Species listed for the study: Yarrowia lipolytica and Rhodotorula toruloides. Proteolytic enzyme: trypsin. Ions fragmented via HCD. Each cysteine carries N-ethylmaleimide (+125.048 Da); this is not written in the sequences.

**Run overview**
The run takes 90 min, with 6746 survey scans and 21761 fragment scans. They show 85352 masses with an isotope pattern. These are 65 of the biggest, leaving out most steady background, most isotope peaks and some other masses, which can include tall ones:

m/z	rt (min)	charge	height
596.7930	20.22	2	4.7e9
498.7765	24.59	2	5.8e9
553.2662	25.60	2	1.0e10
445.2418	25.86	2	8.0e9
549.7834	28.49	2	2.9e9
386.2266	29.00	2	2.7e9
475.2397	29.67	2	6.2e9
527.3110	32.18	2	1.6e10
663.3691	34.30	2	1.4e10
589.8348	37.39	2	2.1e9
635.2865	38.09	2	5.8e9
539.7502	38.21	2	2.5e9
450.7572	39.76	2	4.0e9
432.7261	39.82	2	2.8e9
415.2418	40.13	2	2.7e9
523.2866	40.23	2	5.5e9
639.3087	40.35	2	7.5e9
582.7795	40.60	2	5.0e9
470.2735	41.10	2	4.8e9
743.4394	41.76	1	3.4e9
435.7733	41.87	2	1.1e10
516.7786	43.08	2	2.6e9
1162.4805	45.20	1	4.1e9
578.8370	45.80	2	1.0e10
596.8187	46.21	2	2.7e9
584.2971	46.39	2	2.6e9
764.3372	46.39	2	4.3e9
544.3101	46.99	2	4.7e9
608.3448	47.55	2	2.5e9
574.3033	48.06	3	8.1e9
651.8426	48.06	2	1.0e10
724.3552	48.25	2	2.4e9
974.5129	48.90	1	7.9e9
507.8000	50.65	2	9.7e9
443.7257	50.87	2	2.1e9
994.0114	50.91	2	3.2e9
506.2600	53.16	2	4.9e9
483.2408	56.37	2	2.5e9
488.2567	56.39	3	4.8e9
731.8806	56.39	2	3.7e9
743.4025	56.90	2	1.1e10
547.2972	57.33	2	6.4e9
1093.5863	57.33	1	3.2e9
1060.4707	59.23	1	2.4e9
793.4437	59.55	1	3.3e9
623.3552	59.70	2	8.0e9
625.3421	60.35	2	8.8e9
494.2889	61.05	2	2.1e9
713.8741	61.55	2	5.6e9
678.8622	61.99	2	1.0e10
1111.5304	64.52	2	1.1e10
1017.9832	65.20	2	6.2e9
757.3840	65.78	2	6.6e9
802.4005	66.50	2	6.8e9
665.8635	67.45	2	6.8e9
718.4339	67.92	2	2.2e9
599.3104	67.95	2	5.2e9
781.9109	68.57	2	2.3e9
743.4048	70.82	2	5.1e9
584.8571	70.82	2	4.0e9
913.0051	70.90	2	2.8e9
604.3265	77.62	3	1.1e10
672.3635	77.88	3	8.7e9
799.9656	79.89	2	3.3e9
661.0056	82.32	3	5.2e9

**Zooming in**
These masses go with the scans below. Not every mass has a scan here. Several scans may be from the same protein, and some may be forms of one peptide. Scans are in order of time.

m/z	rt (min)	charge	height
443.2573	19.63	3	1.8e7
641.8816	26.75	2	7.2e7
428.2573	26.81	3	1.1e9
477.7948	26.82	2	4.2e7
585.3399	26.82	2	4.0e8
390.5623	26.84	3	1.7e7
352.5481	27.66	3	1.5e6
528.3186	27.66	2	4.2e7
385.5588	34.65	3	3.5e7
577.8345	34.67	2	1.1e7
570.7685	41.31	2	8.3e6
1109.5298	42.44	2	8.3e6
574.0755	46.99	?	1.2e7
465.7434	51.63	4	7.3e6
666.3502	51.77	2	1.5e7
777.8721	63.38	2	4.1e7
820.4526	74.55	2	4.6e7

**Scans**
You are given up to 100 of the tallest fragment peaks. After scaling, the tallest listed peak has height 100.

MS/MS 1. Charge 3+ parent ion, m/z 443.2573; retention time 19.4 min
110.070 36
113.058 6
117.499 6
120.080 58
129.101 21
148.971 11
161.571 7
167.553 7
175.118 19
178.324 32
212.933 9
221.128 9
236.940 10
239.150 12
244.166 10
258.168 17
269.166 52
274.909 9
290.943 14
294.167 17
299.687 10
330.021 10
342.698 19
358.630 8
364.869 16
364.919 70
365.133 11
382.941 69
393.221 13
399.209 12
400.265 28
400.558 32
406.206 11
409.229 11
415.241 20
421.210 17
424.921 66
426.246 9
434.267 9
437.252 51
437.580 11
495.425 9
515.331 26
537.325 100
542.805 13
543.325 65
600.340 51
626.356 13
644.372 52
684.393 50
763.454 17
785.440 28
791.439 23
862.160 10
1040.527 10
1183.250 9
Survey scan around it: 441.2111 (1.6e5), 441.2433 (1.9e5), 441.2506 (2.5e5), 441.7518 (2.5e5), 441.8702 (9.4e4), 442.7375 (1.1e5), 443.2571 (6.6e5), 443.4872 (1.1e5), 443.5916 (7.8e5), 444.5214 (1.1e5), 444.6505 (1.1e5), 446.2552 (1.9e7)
Fragment annotation:
244.166: y2+ +PK
400.265: y3+ +R
537.325: y4+ +H
269.166: y4++
684.393: y5+ +F
342.698: y5++
785.440: y6+ +T
393.221: y6++
543.325: b5+
644.372: b6+ +T
791.439: b7+ +F
542.805: b9++ +HR
129.101: y1-H2O+
239.150: b2-NH3+
120.080: b2-NH3++
426.246: b4-H2O+
626.356: b6-H2O+
515.331: a5+
437.252: parent-H2O+++
437.580: parent-NH3+++
294.167: int. HR
110.070: imm. H
Candidates, best first:
1. VRTSVTFHRPK 0.99

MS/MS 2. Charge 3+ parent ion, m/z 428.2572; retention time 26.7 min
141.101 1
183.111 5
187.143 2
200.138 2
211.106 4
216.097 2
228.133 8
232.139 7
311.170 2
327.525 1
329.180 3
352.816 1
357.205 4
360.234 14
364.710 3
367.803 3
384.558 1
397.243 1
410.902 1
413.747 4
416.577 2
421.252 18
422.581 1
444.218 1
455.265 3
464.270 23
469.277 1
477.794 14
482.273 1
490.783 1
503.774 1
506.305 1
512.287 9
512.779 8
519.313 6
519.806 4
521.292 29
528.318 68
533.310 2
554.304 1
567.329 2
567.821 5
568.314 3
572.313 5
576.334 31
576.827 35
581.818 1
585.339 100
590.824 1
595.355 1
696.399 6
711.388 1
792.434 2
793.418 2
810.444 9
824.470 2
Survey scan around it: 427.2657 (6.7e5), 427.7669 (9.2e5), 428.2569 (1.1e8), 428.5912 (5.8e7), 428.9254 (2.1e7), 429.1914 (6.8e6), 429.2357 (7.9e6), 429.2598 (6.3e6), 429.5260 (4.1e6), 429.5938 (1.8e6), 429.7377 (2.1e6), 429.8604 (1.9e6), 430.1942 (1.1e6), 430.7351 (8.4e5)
Fragment annotation:
360.234: y3+ +GRK
572.313: y5+ +PD
364.710: y6++ +R
421.252: y7++ +I
477.794: y8++ +L
528.318: y9++ +T
585.339: y10++ +N
228.133: b2+ +IN
329.180: b3+ +T
490.783: b9++
554.304: y5-H2O+
711.388: y6-NH3+
824.470: y7-NH3+
469.277: y8-NH3++
519.313: y9-H2O++
519.806: y9-NH3++
576.334: y10-H2O++
576.827: y10-NH3++
211.106: b2-NH3+
311.170: b3-H2O+
200.138: a2+
422.581: parent-NH3+++
216.097: int. NT
482.273: int. IRPD
Candidates, best first:
1. INTLIRPDGRK 0.99

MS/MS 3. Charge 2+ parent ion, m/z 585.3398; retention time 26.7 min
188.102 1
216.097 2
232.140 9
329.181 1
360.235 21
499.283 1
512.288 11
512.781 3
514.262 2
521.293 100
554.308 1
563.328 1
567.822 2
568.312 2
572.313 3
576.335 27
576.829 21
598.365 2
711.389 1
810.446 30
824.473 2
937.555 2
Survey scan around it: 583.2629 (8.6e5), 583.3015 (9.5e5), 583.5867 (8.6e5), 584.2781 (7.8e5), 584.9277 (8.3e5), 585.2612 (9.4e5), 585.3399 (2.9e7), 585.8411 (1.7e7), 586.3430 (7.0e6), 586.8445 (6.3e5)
Compared with scan 2, this peptide measures about 113.08 Da lighter. The two peak together, so the shorter may have broken off the longer in the ion source. The peaks in common include that scan's y3+ and y5+. Shifted by that mass: that scan's b3+ to 216.097 (b2+ here).
Fragment annotation:
360.235: y3+ +GRK
572.313: y5+ +PD
216.097: b2+ +NT
329.181: b3+ +L
598.365: b5+ +IR
810.446: b7+ +PD
512.288: b9++ +GR
554.308: y5-H2O+
711.389: y6-NH3+
824.473: y7-NH3+
937.555: y8-NH3+
188.102: a2+
576.335: parent-H2O++
576.829: parent-NH3++
Candidates, best first:
1. NTLIRPDGRK 0.99

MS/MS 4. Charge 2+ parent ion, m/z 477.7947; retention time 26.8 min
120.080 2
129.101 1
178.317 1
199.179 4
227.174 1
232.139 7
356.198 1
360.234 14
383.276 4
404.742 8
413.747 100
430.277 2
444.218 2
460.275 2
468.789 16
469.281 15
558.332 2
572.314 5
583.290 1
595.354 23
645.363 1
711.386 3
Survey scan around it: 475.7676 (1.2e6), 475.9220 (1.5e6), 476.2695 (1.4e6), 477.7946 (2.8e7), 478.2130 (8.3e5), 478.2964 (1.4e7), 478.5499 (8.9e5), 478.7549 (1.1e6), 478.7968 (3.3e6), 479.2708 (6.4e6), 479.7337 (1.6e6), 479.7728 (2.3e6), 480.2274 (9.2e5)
Compared with scan 3, this peptide measures about 215.09 Da lighter. The two peak together, so the shorter may have broken off the longer in the ion source. The peaks in common include that scan's y3+ and y5+. Moved by the same mass, divided by the ion's charge: scan 3's b5+ to 383.276 (b3+ here), b7+ to 595.354 (b5+ here), b9++ to 404.742 (b7++ here).
Fragment annotation:
360.234: y3+ +GRK
572.314: y5+ +PD
227.174: b2+ +LI
383.276: b3+ +R
595.354: b5+ +PD
404.742: b7++ +GR
129.101: y1-H2O+
711.386: y6-NH3+
356.198: y6-NH3++
199.179: a2+
468.789: parent-H2O++
469.281: parent-NH3++
Candidates, best first:
1. LIRPDGRK 0.95

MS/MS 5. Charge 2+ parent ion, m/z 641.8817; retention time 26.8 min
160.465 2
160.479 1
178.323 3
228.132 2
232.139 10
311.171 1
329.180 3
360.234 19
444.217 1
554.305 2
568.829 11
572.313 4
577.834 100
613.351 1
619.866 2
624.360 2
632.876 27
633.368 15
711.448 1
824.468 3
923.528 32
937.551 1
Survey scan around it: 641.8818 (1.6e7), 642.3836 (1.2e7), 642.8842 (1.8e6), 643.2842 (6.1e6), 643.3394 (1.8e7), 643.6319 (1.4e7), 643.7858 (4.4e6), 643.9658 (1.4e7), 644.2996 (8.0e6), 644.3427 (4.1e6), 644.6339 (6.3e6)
The same neutral mass as scan 2, at another charge and at about the same time. The peaks in common include that scan's b2+, b3+, y3+ and y5+.
Fragment annotation:
360.234: y3+ +GRK
572.313: y5+ +PD
228.132: b2+ +IN
329.180: b3+ +T
711.448: b6+ +LIR
923.528: b8+ +PD
568.829: b10++ +GR
554.305: y5-H2O+
824.468: y7-NH3+
937.551: y8-NH3+
311.171: b3-H2O+
632.876: parent-H2O++
633.368: parent-NH3++
Candidates, best first:
1. INTLIRPDGRK 0.99

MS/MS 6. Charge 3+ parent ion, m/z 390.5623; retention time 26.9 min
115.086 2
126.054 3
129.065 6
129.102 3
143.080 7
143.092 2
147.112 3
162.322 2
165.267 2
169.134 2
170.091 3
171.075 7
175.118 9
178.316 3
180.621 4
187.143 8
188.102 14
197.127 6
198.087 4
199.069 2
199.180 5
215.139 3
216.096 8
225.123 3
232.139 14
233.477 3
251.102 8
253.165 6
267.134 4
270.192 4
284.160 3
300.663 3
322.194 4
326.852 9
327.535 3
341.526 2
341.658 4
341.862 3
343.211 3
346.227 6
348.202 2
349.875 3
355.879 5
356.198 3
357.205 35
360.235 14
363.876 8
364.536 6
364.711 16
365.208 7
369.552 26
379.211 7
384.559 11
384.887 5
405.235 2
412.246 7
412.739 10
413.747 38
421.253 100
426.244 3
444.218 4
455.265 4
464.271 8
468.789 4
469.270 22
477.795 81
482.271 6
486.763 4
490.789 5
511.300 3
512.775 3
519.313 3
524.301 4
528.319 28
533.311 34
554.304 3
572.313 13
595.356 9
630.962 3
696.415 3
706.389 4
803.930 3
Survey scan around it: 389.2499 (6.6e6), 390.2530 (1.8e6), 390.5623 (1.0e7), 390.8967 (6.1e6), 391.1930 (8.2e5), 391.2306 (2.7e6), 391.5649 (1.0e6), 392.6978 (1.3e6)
Same neutral mass as scan 3, in a different charge state and at about the same time. Shared peaks include that scan's b2+, y3+ and y5+.
Fragment annotation:
147.112: y1+ +K
360.235: y3+ +GR
180.621: y3++
572.313: y5+ +PD
364.711: y6++ +R
421.253: y7++ +I
477.795: y8++ +L
528.319: y9++ +T
216.096: b2+ +NT
129.102: y1-H2O+
343.211: y3-NH3+
554.304: y5-H2O+
356.198: y6-NH3++
412.246: y7-H2O++
412.739: y7-NH3++
468.789: y8-H2O++
519.313: y9-H2O++
198.087: b2-H2O+
199.069: b2-NH3+
188.102: a2+
384.559: parent-H2O+++
384.887: parent-NH3+++
187.143: int. TL-CO
197.127: int. TL-H2O
215.139: int. TL
270.192: int. IR
482.271: int. IRPD
Candidates, best first:
1. NTLIRPDGRK 0.99

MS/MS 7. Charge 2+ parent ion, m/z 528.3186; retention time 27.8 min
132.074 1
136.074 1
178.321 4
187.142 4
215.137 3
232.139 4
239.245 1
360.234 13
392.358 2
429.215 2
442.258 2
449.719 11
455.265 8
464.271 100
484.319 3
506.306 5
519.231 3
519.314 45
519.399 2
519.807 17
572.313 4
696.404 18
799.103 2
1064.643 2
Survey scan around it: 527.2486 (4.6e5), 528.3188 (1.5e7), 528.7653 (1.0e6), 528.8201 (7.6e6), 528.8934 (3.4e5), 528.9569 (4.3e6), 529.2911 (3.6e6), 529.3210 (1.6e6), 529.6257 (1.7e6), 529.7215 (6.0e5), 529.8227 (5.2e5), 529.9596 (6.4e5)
Relative to scan 4, the neutral mass is about 101.05 Da heavier. The peaks in common include that scan's y3+ and y5+. Moved by the same mass, divided by the ion's charge: that scan's b3+ to 484.319 (b4+ here), b5+ to 696.404 (b6+ here), b7++ to 455.265 (b8++ here).
Fragment annotation:
360.234: y3+ +GRK
572.313: y5+ +PD
215.137: b2+ +TL
484.319: b4+ +IR
696.404: b6+ +PD
455.265: b8++ +GR
187.142: a2+
519.314: parent-H2O++
519.807: parent-NH3++
Candidates, best first:
1. TLIRPDGRK 0.95

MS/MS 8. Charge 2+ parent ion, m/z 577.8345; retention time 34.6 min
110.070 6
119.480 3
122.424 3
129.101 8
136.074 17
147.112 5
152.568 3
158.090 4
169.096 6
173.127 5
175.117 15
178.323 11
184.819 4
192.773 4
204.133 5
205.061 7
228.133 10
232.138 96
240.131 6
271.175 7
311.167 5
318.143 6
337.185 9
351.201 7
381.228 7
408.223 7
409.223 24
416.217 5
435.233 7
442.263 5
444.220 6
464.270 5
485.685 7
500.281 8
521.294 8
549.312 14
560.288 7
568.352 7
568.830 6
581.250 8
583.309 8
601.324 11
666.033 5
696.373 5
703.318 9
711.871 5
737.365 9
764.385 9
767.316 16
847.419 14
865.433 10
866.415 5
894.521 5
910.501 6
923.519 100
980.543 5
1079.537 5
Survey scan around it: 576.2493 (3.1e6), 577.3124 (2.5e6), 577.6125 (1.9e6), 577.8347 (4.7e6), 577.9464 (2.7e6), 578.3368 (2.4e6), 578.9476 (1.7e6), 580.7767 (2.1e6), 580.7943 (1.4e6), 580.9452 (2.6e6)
Compared with scan 5, the neutral mass is about 128.09 Da lighter. Shared peaks include that scan's b2+ and b8+. Shifted by that mass: scan 5's y3+ to 232.138 (y2+ here), y5+ to 444.220 (y4+ here).
Fragment annotation:
175.117: y1+ +R
232.138: y2+ +G
444.220: y4+ +PD
464.270: y8++
521.294: y9++ +N
228.133: b2+ +IN
442.263: b4+ +TL
923.519: b8+
980.543: b9+ +G
158.090: y1-NH3+
696.373: y6-NH3+
910.501: y8-NH3+
311.167: b3-H2O+
568.830: parent-H2O++
Candidates, best first:
1. INTLIRPDGR 0.98

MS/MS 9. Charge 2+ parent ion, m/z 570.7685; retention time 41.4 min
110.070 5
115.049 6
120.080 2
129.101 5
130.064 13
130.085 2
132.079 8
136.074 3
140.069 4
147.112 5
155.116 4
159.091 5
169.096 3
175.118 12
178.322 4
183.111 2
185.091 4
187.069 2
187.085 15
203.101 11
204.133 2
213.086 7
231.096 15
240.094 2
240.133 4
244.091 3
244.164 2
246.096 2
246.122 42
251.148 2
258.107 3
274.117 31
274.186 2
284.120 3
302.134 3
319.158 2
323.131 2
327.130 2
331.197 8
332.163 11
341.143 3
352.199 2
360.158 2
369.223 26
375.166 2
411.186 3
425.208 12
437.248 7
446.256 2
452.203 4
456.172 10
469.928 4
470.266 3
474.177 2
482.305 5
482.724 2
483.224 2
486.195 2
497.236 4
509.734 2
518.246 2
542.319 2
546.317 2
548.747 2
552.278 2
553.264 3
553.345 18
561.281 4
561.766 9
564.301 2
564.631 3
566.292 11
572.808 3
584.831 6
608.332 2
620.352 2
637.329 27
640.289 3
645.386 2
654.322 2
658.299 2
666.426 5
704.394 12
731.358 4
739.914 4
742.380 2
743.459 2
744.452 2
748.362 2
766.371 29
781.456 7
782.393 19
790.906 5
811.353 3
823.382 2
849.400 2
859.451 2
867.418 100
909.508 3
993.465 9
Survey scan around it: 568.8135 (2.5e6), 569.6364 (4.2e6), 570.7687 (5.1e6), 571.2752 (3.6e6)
Fragment annotation:
175.118: y1+ +R
274.186: y2+ +V
437.248: y3+ +Y
566.292: y4+ +E
637.329: y5+ +A
766.371: y6+ +E
867.418: y7+ +T
274.117: b2+ +SW
375.166: b3+ +T
748.362: y6-H2O+
849.400: y7-H2O+
425.208: y7-H2O++
518.246: y8-H2O++
486.195: b4-H2O+
246.122: a2+
561.766: parent-H2O++
203.101: int. TE-CO
213.086: int. TE-H2O
231.096: int. TE
302.134: int. TEA
136.074: imm. Y
159.091: imm. W
Candidates, best first:
1. SWTEAEYVR 0.99

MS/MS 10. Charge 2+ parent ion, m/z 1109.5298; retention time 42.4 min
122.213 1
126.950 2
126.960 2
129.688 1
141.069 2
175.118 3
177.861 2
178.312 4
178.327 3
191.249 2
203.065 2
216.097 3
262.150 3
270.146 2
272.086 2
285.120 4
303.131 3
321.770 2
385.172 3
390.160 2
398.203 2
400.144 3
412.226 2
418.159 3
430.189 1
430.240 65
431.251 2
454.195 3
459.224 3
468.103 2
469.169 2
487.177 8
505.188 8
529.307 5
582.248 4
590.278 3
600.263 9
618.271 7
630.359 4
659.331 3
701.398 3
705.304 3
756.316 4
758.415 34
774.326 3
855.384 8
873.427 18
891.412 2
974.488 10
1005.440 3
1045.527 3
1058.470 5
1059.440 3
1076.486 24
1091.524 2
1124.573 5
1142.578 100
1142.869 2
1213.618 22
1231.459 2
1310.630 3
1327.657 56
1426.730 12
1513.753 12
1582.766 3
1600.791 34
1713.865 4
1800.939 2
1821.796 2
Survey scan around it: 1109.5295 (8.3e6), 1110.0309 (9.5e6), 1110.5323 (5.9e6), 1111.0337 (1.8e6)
Fragment annotation:
175.118: y1+ +R
262.150: y2+ +S
430.240: y4+ +PA
529.307: y5+ +V
630.359: y6+ +T
701.398: y7+ +A
758.415: y8+ +G
873.427: y9+ +N(deam)
974.488: y10+ +T
1045.527: y11+ +A
1142.578: y12+ +P
1213.618: y13+ +A
1327.657: y14+ +N
1426.730: y15+ +V
1513.753: y16+ +S
1600.791: y17+ +S
1713.865: y18+ +I
203.065: b2+ +DS
418.159: b4+ +SQ
505.188: b5+ +S
618.271: b6+ +I
705.304: b7+ +S
891.412: b9+ +SV
1005.440: b10+ +N
1076.486: b11+ +A
412.226: y4-H2O+
1124.573: y12-H2O+
1310.630: y14-NH3+
1582.766: y17-H2O+
272.086: b3-H2O+
400.144: b4-H2O+
487.177: b5-H2O+
600.263: b6-H2O+
774.326: b8-H2O+
1058.470: b11-H2O+
390.160: a4+
590.278: a6+
216.097: int. SQ
270.146: int. PAT
285.120: int. SSQ-H2O
303.131: int. SSQ
385.172: int. PATN(deam)
Candidates, best first:
1. DSSQSISSVNAPATN(deam)GATVPASR 0.99

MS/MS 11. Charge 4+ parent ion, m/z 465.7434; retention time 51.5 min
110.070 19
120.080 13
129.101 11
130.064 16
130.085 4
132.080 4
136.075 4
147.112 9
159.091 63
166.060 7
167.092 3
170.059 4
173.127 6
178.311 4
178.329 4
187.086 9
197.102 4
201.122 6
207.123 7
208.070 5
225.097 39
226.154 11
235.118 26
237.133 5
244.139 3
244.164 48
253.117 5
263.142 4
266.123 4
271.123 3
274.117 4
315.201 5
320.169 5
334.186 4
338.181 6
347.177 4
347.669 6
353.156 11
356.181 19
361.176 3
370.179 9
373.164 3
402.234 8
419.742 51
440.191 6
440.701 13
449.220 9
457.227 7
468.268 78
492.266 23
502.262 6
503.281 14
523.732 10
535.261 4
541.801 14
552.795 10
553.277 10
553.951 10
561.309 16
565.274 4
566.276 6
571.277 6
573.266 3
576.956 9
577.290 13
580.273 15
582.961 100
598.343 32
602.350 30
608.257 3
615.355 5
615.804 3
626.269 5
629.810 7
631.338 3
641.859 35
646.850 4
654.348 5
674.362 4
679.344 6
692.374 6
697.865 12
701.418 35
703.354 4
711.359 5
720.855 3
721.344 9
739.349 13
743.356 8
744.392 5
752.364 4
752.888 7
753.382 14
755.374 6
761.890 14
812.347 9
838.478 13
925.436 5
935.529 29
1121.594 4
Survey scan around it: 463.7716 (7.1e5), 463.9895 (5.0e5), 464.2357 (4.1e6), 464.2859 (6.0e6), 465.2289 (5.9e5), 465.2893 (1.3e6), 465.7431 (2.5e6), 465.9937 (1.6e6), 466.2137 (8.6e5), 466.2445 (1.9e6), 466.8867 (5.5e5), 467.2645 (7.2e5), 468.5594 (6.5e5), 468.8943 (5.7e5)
Fragment annotation:
147.112: y1+ +K
244.164: y2+ +P
315.201: y3+ +A
402.234: y4+ +S
503.281: y5+ +T
602.350: y6+ +V
701.418: y7+ +V
838.478: y8+ +H
419.742: y8++
935.529: y9+ +P
468.268: y9++
1121.594: y10+ +W
561.309: y10++
654.348: y11++ +W
697.865: y12++ +S
761.890: y13++ +Q
553.951: y14+++ +H
582.961: y15+++ +S
201.122: b2+ +LS
338.181: b3+ +H
553.277: b5+ +QS
739.349: b6+ +W
370.179: b6++
925.436: b7+ +W
580.273: b9++ +PH
629.810: b10++ +V
679.344: b11++ +V
129.101: y1-H2O+
130.085: y1-NH3+
226.154: y2-H2O+
552.795: y10-NH3++
752.888: y13-H2O++
753.382: y13-NH3++
320.169: b3-H2O+
449.220: b4-NH3+
535.261: b5-H2O+
721.344: b6-H2O+
361.176: b6-H2O++
571.277: b9-H2O++
720.855: b12-H2O++
173.127: a2+
711.359: a6+
197.102: int. SH-CO
207.123: int. PH-CO
225.097: int. SH
235.118: int. PH
237.133: int. HV
266.123: int. HQ
274.117: int. SW
334.186: int. PHV
353.156: int. SHQ
373.164: int. WW
440.191: int. SHQS
110.070: imm. H
159.091: imm. W
Candidates, best first:
1. LSHQSWWPHVVTSAPK 0.99

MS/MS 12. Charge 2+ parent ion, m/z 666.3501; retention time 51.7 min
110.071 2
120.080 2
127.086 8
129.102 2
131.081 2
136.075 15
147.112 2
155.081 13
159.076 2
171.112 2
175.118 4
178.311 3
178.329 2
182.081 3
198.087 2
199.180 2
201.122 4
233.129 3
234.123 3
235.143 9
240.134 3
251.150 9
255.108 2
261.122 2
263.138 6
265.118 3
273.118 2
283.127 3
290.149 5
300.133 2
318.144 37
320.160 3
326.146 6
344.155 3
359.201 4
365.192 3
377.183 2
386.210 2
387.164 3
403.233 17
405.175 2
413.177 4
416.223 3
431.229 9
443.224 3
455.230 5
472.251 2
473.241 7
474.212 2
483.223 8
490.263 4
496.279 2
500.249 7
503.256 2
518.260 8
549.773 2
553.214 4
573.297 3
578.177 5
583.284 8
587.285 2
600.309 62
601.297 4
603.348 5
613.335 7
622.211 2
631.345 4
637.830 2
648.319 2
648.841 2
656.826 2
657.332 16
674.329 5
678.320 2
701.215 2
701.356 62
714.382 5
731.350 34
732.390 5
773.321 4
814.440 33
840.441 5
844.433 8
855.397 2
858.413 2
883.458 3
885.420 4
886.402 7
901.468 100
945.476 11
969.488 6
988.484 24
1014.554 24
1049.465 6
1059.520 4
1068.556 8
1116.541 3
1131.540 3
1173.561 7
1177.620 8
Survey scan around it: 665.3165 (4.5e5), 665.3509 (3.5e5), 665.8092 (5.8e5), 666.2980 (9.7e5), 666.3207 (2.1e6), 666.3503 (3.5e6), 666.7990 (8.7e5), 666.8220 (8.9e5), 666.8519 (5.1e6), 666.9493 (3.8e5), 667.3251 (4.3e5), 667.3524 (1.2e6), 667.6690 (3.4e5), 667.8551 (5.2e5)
Fragment annotation:
175.118: y1+ +R
416.223: y4+ +PSG
503.256: y5+ +S
600.309: y6+ +P
701.356: y7+ +T
814.440: y8+ +I
901.468: y9+ +S
1014.554: y10+ +L
1177.620: y11+ +Y
155.081: b2+ +GP
318.144: b3+ +Y
431.229: b4+ +L
518.260: b5+ +S
631.345: b6+ +I
732.390: b7+ +T
583.284: y6-NH3+
883.458: y9-H2O+
300.133: b3-H2O+
500.249: b5-H2O+
613.335: b6-H2O+
714.382: b7-H2O+
127.086: a2+
290.149: a3+
403.233: a4+
490.263: a5+
603.348: a6+
201.122: int. LS
233.129: int. PY-CO
261.122: int. PY
136.075: imm. Y
Candidates, best first:
1. GPYLSITPSPSGR 0.99

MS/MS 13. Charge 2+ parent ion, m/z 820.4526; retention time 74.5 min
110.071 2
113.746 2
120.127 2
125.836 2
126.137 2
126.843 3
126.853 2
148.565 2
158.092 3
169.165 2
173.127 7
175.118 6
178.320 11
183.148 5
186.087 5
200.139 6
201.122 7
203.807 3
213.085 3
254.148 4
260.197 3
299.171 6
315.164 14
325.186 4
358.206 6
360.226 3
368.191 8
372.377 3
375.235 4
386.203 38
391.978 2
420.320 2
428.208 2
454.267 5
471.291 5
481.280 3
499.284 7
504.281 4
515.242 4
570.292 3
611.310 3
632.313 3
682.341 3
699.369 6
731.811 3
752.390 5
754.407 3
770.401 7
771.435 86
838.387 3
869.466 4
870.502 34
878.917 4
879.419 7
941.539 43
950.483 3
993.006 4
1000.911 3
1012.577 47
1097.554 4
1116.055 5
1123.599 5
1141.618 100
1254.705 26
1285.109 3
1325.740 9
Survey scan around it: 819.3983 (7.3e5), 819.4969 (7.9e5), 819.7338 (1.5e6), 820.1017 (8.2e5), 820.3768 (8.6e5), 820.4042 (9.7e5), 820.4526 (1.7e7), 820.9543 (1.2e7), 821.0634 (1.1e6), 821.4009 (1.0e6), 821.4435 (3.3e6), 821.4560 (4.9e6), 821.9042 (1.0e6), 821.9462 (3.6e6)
Fragment annotation:
175.118: y1+ +R
375.235: y3+ +LS
504.281: y4+ +E
771.435: y7+ +PAV
870.502: y8+ +V
941.539: y9+ +A
1012.577: y10+ +A
1141.618: y11+ +E
1254.705: y12+ +I
1325.740: y13+ +A
201.122: b2+ +SL
315.164: b3+ +N
386.203: b4+ +A
499.284: b5+ +I
699.369: b7+ +EA
770.401: b8+ +A
869.466: b9+ +V
158.092: y1-NH3+
358.206: y3-NH3+
754.407: y7-NH3+
1123.599: y11-H2O+
368.191: b4-H2O+
481.280: b5-H2O+
682.341: b7-NH3+
752.390: b8-H2O+
173.127: a2+
471.291: a5+
186.087: int. NA
299.171: int. LNA
Candidates, best first:
1. SLNAIEAAVPAVELSR 0.99

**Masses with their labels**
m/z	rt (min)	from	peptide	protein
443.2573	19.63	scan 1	VRTSVTFHRPK	DNA mismatch repair protein MSH5 (A0A511KK81)
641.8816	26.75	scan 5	INTLIRPDGRK	DNA mismatch repair protein MSH5 (A0A511KK81)
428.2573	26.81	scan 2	INTLIRPDGRK	DNA mismatch repair protein MSH5 (A0A511KK81)
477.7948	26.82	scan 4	LIRPDGRK	DNA mismatch repair protein MSH5 (A0A511KK81)
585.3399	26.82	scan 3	NTLIRPDGRK	DNA mismatch repair protein MSH5 (A0A511KK81)
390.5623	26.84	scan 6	NTLIRPDGRK	DNA mismatch repair protein MSH5 (A0A511KK81)
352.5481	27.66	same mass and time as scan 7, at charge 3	TLIRPDGRK	DNA mismatch repair protein MSH5 (A0A511KK81)
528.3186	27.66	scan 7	TLIRPDGRK	DNA mismatch repair protein MSH5 (A0A511KK81)
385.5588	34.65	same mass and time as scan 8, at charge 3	INTLIRPDGR	DNA mismatch repair protein MSH5 (A0A511KK81)
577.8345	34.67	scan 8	INTLIRPDGR	DNA mismatch repair protein MSH5 (A0A511KK81)
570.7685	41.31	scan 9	SWTEAEYVR	Conserved oligomeric Golgi complex subunit 5 (A0A0K3CJW8)
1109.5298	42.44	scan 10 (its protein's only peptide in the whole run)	DSSQSISSVNAPATN(deam)GATVPASR	Other/SCY1 protein kinase (A0A2T0A6T6) (rests on one peptide)
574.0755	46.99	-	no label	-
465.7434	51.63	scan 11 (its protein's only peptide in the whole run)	LSHQSWWPHVVTSAPK	Nuclear movement protein nudC (A0A0K3CER4) (rests on one peptide)
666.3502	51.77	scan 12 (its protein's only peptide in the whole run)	GPYLSITPSPSGR	Vacuolar assembling/sorting protein VPS16 (A0A0K3C891) (rests on one peptide)
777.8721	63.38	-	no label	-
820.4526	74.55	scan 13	SLNAIEAAVPAVELSR	Conserved oligomeric Golgi complex subunit 5 (A0A0K3CJW8)

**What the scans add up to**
- Scans 1, 2, 3, 4, 5, 6, 7 and 8: 6 peptides of DNA mismatch repair protein MSH5 (Rt10032_c10g4342, A0A511KK81). These scans cover residues 983-993 and 1067-1077 of its 1099 residues.
- Scans 9 and 13: 2 peptides of Conserved oligomeric Golgi complex subunit 5 (FGENESH: predicted gene_11.326, A0A0K3CJW8). These scans cover residues 239-254 and 816-824 of its 887 residues.